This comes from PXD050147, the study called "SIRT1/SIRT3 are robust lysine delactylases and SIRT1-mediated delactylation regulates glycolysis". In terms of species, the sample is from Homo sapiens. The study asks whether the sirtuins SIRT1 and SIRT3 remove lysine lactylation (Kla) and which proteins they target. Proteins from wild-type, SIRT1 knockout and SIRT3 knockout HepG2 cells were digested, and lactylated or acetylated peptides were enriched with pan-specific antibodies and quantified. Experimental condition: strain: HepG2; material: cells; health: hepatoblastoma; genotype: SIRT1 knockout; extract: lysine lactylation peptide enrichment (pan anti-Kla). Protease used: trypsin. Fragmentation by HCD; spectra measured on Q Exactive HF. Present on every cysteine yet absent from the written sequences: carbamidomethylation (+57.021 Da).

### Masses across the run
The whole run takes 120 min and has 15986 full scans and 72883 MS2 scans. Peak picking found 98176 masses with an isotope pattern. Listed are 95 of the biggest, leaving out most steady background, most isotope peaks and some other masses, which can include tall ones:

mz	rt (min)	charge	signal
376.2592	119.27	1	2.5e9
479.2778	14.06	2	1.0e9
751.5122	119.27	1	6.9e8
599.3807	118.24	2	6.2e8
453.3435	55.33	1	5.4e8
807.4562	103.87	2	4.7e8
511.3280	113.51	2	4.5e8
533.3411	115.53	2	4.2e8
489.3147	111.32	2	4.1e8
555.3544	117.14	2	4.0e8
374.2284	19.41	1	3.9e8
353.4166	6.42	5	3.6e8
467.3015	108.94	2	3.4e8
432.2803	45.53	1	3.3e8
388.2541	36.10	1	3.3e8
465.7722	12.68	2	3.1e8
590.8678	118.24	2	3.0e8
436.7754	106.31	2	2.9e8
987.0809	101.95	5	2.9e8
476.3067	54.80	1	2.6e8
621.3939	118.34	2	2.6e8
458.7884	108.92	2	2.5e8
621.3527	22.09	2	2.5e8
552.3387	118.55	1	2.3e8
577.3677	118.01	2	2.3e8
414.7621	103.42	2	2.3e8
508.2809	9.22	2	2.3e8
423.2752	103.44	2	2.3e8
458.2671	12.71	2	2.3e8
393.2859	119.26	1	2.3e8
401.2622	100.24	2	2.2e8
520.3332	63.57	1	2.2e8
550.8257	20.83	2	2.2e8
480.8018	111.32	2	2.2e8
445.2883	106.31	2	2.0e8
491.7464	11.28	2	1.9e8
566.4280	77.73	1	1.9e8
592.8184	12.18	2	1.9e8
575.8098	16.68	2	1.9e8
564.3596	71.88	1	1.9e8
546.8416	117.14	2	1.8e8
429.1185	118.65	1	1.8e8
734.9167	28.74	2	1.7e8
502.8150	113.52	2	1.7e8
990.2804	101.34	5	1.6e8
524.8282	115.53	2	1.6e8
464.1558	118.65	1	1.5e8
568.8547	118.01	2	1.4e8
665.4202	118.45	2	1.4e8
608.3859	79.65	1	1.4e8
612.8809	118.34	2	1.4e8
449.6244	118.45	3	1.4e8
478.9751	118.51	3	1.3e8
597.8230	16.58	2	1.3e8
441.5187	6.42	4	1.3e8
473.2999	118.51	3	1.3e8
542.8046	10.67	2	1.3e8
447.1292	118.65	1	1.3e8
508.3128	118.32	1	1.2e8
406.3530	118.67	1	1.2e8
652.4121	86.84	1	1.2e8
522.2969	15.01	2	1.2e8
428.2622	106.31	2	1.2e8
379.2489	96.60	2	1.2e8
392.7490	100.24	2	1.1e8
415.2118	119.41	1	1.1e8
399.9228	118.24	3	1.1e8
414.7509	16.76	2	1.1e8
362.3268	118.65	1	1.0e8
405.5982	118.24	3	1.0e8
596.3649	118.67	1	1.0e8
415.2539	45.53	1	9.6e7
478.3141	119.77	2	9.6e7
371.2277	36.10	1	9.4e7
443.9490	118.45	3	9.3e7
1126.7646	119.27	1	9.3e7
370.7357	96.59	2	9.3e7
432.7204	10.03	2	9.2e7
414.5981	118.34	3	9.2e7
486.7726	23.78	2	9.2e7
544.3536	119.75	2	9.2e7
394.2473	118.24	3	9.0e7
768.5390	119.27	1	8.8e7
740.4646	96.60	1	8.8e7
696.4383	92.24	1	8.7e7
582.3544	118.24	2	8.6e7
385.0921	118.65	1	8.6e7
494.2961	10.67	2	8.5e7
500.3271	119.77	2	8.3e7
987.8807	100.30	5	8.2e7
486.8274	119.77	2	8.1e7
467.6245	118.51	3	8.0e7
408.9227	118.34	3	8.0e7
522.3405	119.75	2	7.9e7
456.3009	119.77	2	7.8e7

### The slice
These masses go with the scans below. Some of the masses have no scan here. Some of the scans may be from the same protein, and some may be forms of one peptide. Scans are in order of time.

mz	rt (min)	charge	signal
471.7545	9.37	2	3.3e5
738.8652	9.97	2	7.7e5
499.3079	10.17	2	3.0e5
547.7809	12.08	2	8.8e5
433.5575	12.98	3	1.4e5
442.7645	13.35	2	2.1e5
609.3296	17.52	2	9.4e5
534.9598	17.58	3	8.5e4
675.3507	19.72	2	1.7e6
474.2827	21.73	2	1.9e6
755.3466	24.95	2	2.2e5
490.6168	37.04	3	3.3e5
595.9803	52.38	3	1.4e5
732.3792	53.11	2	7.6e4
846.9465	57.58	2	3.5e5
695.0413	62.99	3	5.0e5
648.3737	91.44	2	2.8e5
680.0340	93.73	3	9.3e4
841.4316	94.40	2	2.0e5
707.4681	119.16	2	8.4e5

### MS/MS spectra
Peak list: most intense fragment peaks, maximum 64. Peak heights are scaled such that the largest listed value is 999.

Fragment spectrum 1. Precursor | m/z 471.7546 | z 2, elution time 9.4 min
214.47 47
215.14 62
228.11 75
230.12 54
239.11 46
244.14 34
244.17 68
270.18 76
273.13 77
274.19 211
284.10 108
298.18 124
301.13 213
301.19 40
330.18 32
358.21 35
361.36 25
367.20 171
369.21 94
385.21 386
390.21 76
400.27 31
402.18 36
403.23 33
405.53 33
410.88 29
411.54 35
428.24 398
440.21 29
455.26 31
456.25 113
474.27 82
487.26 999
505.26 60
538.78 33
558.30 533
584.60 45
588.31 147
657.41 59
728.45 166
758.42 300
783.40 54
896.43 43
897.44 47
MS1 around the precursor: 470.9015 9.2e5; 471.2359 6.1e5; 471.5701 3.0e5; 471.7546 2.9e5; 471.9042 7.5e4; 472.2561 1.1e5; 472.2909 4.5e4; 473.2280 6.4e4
Ion assignments: y5++ (244.14); internal PK(+72.02)-CO (270.18); internal PK(+72.02) (298.18); b3-H2O (367.20); internal PK(+72.02)A (369.21); b3 (385.21); y4 (390.21); y8++ (428.24); b4 (456.25); y5 (487.26); y6 (558.30); y7 (758.42)
Rank 1: SPK(+72.02)APGTGR [probable, 90%]
From: Methyl-CpG-binding protein 2 (MECP2, P51608)

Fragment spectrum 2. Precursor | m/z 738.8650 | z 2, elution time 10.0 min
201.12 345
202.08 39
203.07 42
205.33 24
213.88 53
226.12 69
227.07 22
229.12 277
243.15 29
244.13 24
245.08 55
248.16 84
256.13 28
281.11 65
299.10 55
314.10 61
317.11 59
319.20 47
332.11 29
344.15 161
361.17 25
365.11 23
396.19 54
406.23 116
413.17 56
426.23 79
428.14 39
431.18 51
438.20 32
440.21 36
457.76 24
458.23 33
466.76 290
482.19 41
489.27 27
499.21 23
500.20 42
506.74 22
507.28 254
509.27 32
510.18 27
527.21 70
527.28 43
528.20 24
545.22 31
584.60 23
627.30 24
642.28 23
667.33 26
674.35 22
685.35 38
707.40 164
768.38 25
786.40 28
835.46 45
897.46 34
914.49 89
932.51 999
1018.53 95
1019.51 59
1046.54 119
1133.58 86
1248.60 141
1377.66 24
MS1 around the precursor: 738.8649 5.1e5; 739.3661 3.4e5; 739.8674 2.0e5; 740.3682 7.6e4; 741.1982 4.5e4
Ion assignments: a2 (201.12); internal SN (202.08); internal DS (203.07); internal PQ (226.12); internal ED-H2O (227.07); b2 (229.12); internal ED (245.08); y2 (248.16); internal DSN-H2O (299.10); internal DSN (317.11); y3 (319.20); b3 (344.15); internal TSAT (361.17); y4 (406.23); b4-H2O (413.17); internal PQK(+72.02) (426.23); b4 (431.18); y8-H2O++ (457.76); y8-NH3++ (458.23); y8++ (466.76); y5-H2O (489.27); y5 (507.28); b5-H2O (527.21); internal PQK(+72.02)T (527.28); b5-NH3 (528.20); b5 (545.22); b6 (642.28); internal PQK(+72.02)TSA (685.35); y6 (707.40); y7 (835.46); y8-H2O (914.49); y8 (932.51); y9 (1046.54); y10 (1133.58); y11 (1248.60); y12 (1377.66)
Rank 1: VEDSNPQK(+72.02)TSATK [probable, 90%]
From: Thymocyte nuclear protein 1 (THYN1, Q9P016)

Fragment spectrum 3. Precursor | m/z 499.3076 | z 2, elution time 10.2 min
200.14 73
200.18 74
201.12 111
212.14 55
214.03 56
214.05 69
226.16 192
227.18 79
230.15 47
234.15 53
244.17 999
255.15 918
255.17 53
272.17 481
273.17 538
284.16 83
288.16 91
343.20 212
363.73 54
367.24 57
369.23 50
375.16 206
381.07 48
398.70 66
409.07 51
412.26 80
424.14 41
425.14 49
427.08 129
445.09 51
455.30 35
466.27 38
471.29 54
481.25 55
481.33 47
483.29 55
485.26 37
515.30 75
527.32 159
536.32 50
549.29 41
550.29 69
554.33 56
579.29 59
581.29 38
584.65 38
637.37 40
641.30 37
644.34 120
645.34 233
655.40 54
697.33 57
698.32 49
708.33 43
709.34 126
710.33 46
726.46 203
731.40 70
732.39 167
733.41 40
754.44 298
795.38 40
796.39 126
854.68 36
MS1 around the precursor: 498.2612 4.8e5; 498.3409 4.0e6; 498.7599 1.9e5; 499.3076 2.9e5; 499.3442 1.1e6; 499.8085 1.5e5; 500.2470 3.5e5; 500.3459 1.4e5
Ion assignments: y2-H2O (226.16); y2 (244.17); internal PSV (284.16); b3 (343.20); y7++ (363.73); y4-H2O (412.26); b4 (471.29); y5 (527.32); b6-H2O (637.37); y7 (726.46); b7 (754.44)
Rank 1: K(+72.02)AAKPSVPK [probable, 90%]
From: Histone H1.10 (H1-10, Q92522)

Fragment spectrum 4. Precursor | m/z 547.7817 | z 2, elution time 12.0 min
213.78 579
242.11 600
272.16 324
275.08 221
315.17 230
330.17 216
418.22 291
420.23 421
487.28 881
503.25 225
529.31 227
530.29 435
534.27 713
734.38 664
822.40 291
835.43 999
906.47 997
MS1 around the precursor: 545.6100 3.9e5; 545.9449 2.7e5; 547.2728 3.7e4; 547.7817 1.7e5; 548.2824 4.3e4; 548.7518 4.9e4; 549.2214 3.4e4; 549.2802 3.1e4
Ion assignments: b3-H2O (242.11); internal NC (275.08); internal K(+72.02)N (315.17); y6++ (418.22); y3 (420.23); y4 (534.27); y5 (734.38); y6 (835.43); y7 (906.47)
Rank 1: TSATK(+72.02)NCLK [probable, 90%]
From: Thymocyte nuclear protein 1 (THYN1, Q9P016)

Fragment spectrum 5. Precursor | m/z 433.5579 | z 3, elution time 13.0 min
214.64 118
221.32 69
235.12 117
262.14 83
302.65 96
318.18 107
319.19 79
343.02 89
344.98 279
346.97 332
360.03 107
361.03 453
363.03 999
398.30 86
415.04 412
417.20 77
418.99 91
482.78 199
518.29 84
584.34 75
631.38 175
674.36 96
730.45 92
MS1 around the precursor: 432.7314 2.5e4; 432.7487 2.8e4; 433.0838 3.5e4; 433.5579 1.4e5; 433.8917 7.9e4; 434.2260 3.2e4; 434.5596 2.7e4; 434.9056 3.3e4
Ion assignments: y3 (318.18); y8++ (482.78); y4 (518.29); y5 (631.38); y6 (730.45)
Rank 1: SSCPHVLK(+72.02)GNK [probable, 90%]
From: Zinc finger protein 106 (ZNF106, Q9H2Y7)

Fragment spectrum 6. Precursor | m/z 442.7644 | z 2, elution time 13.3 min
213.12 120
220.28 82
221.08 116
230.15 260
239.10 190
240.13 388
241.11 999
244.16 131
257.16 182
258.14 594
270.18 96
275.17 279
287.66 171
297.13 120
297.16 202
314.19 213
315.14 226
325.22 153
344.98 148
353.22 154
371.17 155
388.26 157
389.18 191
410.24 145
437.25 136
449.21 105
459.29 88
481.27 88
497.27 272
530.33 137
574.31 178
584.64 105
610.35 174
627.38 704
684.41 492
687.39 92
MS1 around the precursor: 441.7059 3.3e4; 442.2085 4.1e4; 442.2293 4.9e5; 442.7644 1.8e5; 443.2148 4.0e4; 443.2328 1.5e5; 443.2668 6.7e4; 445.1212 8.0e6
Ion assignments: y4++ (230.15); b2-H2O (240.13); y2-H2O (257.16); b2 (258.14); y2 (275.17); internal GPAA (297.16); y6++ (314.19); internal PAAI (353.22); y3 (388.26); y4 (459.29); b5 (497.27); y5 (530.33); b6 (610.35); y6 (627.38); y7 (684.41)
Rank 1: K(+72.02)GPAAIQK [likely, 75%]; or none of these [unlikely, 25%]
From: Keratin, type I cytoskeletal 9 (KRT9, P35527) (or a close relative), a common contaminant, if the peptide is right

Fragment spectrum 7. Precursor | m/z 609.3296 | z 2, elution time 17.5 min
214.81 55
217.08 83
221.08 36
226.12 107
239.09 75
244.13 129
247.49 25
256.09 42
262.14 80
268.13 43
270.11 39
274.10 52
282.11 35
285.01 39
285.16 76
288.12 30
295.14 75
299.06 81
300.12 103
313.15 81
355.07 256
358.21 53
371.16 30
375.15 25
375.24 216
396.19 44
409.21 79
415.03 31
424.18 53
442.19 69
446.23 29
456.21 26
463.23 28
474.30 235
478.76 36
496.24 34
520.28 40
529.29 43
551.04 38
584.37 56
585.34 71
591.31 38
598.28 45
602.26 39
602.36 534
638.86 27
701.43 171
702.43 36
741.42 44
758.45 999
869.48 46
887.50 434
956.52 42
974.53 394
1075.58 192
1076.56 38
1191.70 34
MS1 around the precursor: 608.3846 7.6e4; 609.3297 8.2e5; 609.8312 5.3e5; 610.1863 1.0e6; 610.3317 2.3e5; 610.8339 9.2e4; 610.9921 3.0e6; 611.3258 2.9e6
Ion assignments: internal SE (217.08); b3-H2O (226.12); b3 (244.13); internal SEG-H2O (256.09); internal SEG (274.10); internal GVQ (285.16); b4-H2O (313.15); y2-NH3 (358.21); internal TSEG (375.15); y2 (375.24); b5-H2O (442.19); y3 (474.30); y8-H2O++ (478.76); y9-H2O++ (529.29); b7-H2O (598.28); y4 (602.36); y5 (701.43); y6-NH3 (741.42); y6 (758.45); y7-H2O (869.48); y7 (887.50); y8-H2O (956.52); y8 (974.53); y9 (1075.58)
Rank 1: AATSEGVQVK(+72.02)R [probable, 90%]
From: Methyl-CpG-binding protein 2 (MECP2, P51608)

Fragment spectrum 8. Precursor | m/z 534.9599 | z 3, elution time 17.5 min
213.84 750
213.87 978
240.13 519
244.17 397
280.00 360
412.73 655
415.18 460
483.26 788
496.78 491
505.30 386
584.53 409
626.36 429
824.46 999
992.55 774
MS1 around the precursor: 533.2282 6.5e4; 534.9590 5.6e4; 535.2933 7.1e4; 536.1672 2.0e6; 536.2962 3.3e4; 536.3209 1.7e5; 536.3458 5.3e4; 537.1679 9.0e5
Ion assignments: internal APA (240.13); y7++ (412.73); internal PAAATA (483.26); y9++ (496.78); y5 (626.36); y7 (824.46); y9 (992.55)
Rank 1: GAPAAATAPAPTAHK(+72.02)AK [unlikely, 35%]; or none of these [likely, 65%]
From: Histone H1.10 (H1-10, Q92522), if the peptide is right

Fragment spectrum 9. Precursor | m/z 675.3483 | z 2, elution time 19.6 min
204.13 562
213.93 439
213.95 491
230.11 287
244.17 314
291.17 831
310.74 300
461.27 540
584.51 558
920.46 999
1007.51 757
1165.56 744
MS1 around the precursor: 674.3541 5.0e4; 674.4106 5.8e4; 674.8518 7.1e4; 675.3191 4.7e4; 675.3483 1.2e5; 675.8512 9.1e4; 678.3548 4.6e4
Ion assignments: y2 (204.13); internal AGT (230.11); y3 (291.17); y5 (461.27); y9 (920.46); y10 (1007.51); y12 (1165.56)
Rank 1: LAGTSGSDK(+72.02)GLSGK [possible, 40%]; or none of these [possible, 60%]
From: Thymocyte nuclear protein 1 (THYN1, Q9P016), if the peptide is right

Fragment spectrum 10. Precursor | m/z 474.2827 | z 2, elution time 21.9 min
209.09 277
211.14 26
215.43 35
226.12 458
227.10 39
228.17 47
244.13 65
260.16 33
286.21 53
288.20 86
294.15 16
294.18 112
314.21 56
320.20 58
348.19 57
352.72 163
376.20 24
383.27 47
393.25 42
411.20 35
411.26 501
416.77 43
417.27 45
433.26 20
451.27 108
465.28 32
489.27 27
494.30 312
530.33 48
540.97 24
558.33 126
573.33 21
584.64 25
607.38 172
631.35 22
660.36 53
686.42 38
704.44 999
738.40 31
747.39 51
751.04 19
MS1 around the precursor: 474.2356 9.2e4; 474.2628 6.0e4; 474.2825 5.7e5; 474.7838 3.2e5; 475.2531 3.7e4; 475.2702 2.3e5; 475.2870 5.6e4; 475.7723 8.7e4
Ion assignments: internal PL (211.14); b2-H2O (226.12); b2-NH3 (227.10); b2 (244.13); internal LK(+72.02)-CO (286.21); y2 (294.18); internal LK(+72.02) (314.21); y5++ (352.72); internal PLK(+72.02) (411.26); y6++ (416.77); y6++ M+1 (417.27); prec-H2O++ (465.28); y3 (494.30); internal PLK(+72.02)F (558.33); y4 (607.38); y5 (704.44)
Rank 1: DKPLK(+72.02)FK [probable, 90%]
From: Methyl-CpG-binding protein 2 (MECP2, P51608)

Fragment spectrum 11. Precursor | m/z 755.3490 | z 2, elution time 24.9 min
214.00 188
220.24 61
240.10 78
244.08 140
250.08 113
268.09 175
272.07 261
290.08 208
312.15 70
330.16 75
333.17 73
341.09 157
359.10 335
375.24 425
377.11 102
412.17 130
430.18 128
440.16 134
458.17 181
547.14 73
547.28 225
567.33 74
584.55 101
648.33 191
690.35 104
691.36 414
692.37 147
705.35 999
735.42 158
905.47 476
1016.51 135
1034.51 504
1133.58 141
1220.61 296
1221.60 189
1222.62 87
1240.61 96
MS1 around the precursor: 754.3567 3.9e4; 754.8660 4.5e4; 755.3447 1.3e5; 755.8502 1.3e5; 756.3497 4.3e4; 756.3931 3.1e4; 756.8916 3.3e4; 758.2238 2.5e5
Ion assignments: b2-H2O (272.07); b2 (290.08); internal EK(+72.02)-H2O (312.15); internal EK(+72.02) (330.16); b3-H2O (359.10); y3 (375.24); b3 (377.11); b4-H2O (458.17); y5 (547.28); y6 (648.33); y7 (705.35); y8 (905.47); y9-H2O (1016.51); y9 (1034.51); y10 (1133.58); y11 (1220.61)
Rank 1: ECSVEK(+72.02)GTGDSLR [probable, 90%]
From: Serine/arginine-rich splicing factor 11 (SRSF11, Q05519)

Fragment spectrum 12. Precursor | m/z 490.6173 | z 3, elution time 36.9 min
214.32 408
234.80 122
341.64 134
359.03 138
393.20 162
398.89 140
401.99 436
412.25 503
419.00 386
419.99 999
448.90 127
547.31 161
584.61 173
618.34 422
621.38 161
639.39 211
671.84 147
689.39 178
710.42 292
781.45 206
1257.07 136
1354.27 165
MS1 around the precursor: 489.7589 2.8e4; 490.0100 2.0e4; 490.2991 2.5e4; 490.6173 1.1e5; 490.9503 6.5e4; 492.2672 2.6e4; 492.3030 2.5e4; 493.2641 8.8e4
Ion assignments: y4 (547.31); y5 (618.34); b7-H2O (621.38); b7 (639.39); y6 (689.39); b8 (710.42); b9 (781.45)
Rank 1: KPGSVVAAAAAEAK(+72.02)K [unlikely, 35%]; or KPGSVVAAAAAEAKK(+72.02) [unlikely, 5%]; or none of these [possible, 60%]
Same sequence; the site is what is uncertain.
From: Methyl-CpG-binding protein 2 (MECP2, P51608), if the peptide is right

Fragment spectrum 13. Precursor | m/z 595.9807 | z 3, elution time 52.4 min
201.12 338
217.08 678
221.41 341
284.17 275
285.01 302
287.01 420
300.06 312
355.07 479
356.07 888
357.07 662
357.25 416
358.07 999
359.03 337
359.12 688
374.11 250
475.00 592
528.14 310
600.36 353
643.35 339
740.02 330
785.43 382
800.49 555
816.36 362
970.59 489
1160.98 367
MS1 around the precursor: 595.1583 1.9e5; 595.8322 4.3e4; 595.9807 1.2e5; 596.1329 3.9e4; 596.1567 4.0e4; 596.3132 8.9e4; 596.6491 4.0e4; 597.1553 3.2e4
Ion assignments: b2 (217.08); y3 (357.25); internal DQD (359.12); y5 (600.36); y13++ (785.43); y6 (800.49); y8 (970.59)
Rank 1: SEDQDLQGLK(+72.02)DKPLK [unlikely, 35%]; or SEDQDLQGLKDK(+72.02)PLK [unlikely, 5%]; or none of these [possible, 60%]
Same sequence; the site is what is uncertain.
From: Methyl-CpG-binding protein 2 (MECP2, P51608), if the peptide is right

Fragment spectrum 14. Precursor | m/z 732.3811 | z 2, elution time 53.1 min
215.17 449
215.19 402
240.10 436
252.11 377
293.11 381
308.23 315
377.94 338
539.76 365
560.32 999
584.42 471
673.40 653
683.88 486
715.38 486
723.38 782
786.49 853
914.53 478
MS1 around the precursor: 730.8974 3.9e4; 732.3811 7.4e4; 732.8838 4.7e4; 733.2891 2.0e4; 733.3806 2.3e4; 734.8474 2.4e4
Ion assignments: b2-H2O (240.10); internal EY (293.11); y4 (560.32); y5 (673.40); prec-H2O++ (723.38); y6 (786.49); y7 (914.53)
Rank 1: QEYEQLIAK(+72.02)NR [possible, 40%]; or none of these [possible, 60%]
From: Keratin, type I cytoskeletal 9 (KRT9, P35527) (or a close relative), a common contaminant, if the peptide is right

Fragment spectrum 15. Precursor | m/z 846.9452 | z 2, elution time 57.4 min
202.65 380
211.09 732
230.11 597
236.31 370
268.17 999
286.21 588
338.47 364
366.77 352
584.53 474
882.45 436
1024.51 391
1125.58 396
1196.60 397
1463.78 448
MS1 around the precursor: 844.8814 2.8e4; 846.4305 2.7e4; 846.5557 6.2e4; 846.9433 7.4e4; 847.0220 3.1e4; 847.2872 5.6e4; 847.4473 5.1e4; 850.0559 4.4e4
Ion assignments: b2 (230.11); internal PAV (268.17); y7 (882.45); y10 (1125.58); y11 (1196.60); y14 (1463.78)
Rank 1: TQPAVATAATAAEK(+72.02)YK [unlikely, 30%]; or TQPAVATAATAAEKYK(+72.02) [unlikely, 5%]; or none of these [likely, 65%]
Same sequence; the site is what is uncertain.
From: Methyl-CpG-binding protein 2 (MECP2, P51608), if the peptide is right

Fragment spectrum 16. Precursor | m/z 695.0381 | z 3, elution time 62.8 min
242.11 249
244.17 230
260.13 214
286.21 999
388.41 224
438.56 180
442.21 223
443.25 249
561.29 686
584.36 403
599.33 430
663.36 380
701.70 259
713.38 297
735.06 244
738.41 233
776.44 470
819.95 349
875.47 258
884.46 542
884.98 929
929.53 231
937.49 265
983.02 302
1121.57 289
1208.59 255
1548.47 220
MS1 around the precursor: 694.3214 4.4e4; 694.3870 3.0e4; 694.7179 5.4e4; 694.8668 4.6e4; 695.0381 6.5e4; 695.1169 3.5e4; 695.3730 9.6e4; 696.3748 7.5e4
Ion assignments: y10++ (561.29); b7 (663.36); b8 (776.44); y8 (937.49); y10 (1121.57); y11 (1208.59)
Rank 1: LNHVAAGLVSPSLKSDTSSK(+72.02) [unlikely, 30%]; or LNHVAAGLVSPSLK(+72.02)SDTSSK [unlikely, 5%]; or none of these [likely, 65%]
Same sequence; the site is what is uncertain.
From: Serine/arginine-rich splicing factor 11 (SRSF11, Q05519), if the peptide is right

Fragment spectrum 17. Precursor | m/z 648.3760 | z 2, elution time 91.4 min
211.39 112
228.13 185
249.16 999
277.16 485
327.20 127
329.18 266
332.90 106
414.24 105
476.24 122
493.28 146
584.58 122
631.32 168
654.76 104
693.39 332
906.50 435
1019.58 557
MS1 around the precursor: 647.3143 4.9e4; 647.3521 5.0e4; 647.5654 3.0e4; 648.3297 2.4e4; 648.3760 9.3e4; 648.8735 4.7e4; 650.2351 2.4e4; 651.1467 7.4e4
Ion assignments: internal IN (228.13); a2 (249.16); b2 (277.16); internal INV (327.20); internal K(+72.02)Q (329.18); internal NVK(+72.02) (414.24); y4 (493.28); y5 (693.39); y7 (906.50); y8 (1019.58)
Rank 1: YIINVK(+72.02)QFAK [possible, 40%]; or none of these [possible, 60%]
From: 26S proteasome regulatory subunit 7 (PSMC2, P35998), if the peptide is right

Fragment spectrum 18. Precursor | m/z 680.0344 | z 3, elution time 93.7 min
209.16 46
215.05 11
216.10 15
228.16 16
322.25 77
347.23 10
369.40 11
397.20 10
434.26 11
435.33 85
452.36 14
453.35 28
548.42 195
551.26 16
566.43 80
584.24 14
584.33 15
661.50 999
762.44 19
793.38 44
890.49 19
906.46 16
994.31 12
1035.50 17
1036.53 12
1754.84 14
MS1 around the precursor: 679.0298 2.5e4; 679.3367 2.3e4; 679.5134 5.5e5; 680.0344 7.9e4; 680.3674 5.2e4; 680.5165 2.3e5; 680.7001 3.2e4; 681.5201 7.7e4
Ion assignments: y2 (347.23); b7++ (397.20); y3 (434.26); b5 (551.26); y6 (762.44); b7 (793.38); y7 (890.49); b8 (906.46); b9 (1035.50)
Rank 1: HGVQELEIELQSQLSK(+72.02)K [unlikely, 35%]; or none of these [likely, 65%]
From: Keratin, type I cytoskeletal 9 (KRT9, P35527) (or a close relative), a common contaminant, if the peptide is right

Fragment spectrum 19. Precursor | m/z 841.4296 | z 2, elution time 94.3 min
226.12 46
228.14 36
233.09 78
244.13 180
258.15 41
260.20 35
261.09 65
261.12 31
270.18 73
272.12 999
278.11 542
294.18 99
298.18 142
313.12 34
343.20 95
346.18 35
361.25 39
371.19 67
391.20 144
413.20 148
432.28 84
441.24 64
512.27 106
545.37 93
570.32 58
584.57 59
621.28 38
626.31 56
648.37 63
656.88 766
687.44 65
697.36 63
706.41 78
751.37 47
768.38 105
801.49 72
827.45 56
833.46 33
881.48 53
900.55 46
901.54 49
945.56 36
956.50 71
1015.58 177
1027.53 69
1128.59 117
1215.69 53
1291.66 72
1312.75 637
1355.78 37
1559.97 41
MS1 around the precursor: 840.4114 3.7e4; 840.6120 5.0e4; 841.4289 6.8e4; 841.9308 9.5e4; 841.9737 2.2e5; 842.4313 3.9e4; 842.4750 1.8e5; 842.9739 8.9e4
Ion assignments: b2-NH3 (261.09); b2 (278.11); y2 (294.18); b3 (391.20); y4 (570.32); b12++ (768.38); y6 (827.45); y7 (956.50); y8 (1027.53); y9 (1128.59); y10 (1291.66)
Rank 1: YNLYTAEGK(+72.02)YIFK [probable, 85%]; or none of these [unlikely, 15%]
From: Activating signal cointegrator 1 complex subunit 1 (ASCC1, Q8N9N2)

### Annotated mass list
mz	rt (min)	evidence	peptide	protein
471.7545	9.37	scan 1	SPK(+72.02)APGTGR	MECP2
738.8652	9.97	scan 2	VEDSNPQK(+72.02)TSATK	THYN1
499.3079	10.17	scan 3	K(+72.02)AAKPSVPK	H1-10
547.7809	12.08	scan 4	TSATK(+72.02)NCLK	THYN1
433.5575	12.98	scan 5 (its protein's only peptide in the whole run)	SSCPHVLK(+72.02)GNK	ZNF106 (rests on one peptide)
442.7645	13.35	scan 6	K(+72.02)GPAAIQK (uncertain)	KRT9 (or a close relative), a contaminant, if the peptide is right
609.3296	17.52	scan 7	AATSEGVQVK(+72.02)R	MECP2
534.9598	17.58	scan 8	GAPAAATAPAPTAHK(+72.02)AK (only a guess)	H1-10, if the peptide is right
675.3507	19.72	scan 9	LAGTSGSDK(+72.02)GLSGK (only a guess)	THYN1, if the peptide is right
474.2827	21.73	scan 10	DKPLK(+72.02)FK	MECP2
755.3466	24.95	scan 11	ECSVEK(+72.02)GTGDSLR	SRSF11
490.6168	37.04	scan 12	KPGSVVAAAAAEAK(+72.02)K (only a guess)	MECP2, if the peptide is right
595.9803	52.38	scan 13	SEDQDLQGLK(+72.02)DKPLK (only a guess)	MECP2, if the peptide is right
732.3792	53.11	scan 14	QEYEQLIAK(+72.02)NR (only a guess)	KRT9 (or a close relative), a contaminant, if the peptide is right
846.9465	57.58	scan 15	TQPAVATAATAAEK(+72.02)YK (only a guess)	MECP2, if the peptide is right
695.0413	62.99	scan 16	LNHVAAGLVSPSLKSDTSSK(+72.02) (only a guess)	SRSF11, if the peptide is right
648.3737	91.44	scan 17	YIINVK(+72.02)QFAK (only a guess)	PSMC2, if the peptide is right
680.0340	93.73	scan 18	HGVQELEIELQSQLSK(+72.02)K (only a guess)	KRT9 (or a close relative), a contaminant, if the peptide is right
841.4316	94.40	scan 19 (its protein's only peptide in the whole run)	YNLYTAEGK(+72.02)YIFK	ASCC1 (rests on one peptide)
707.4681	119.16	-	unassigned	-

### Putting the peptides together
- Scans 1, 7 and 10: 3 peptides of Methyl-CpG-binding protein 2 (MECP2, P51608). These scans cover residues 23-29, 178-186 and 201-211 of its 486 residues. Scans 12, 13 and 15 may belong here too.
- Scans 2 and 4: 2 peptides of Thymocyte nuclear protein 1 (THYN1, Q9P016). These scans cover residues 35-51 of its 225 residues. Scan 9 may belong here too.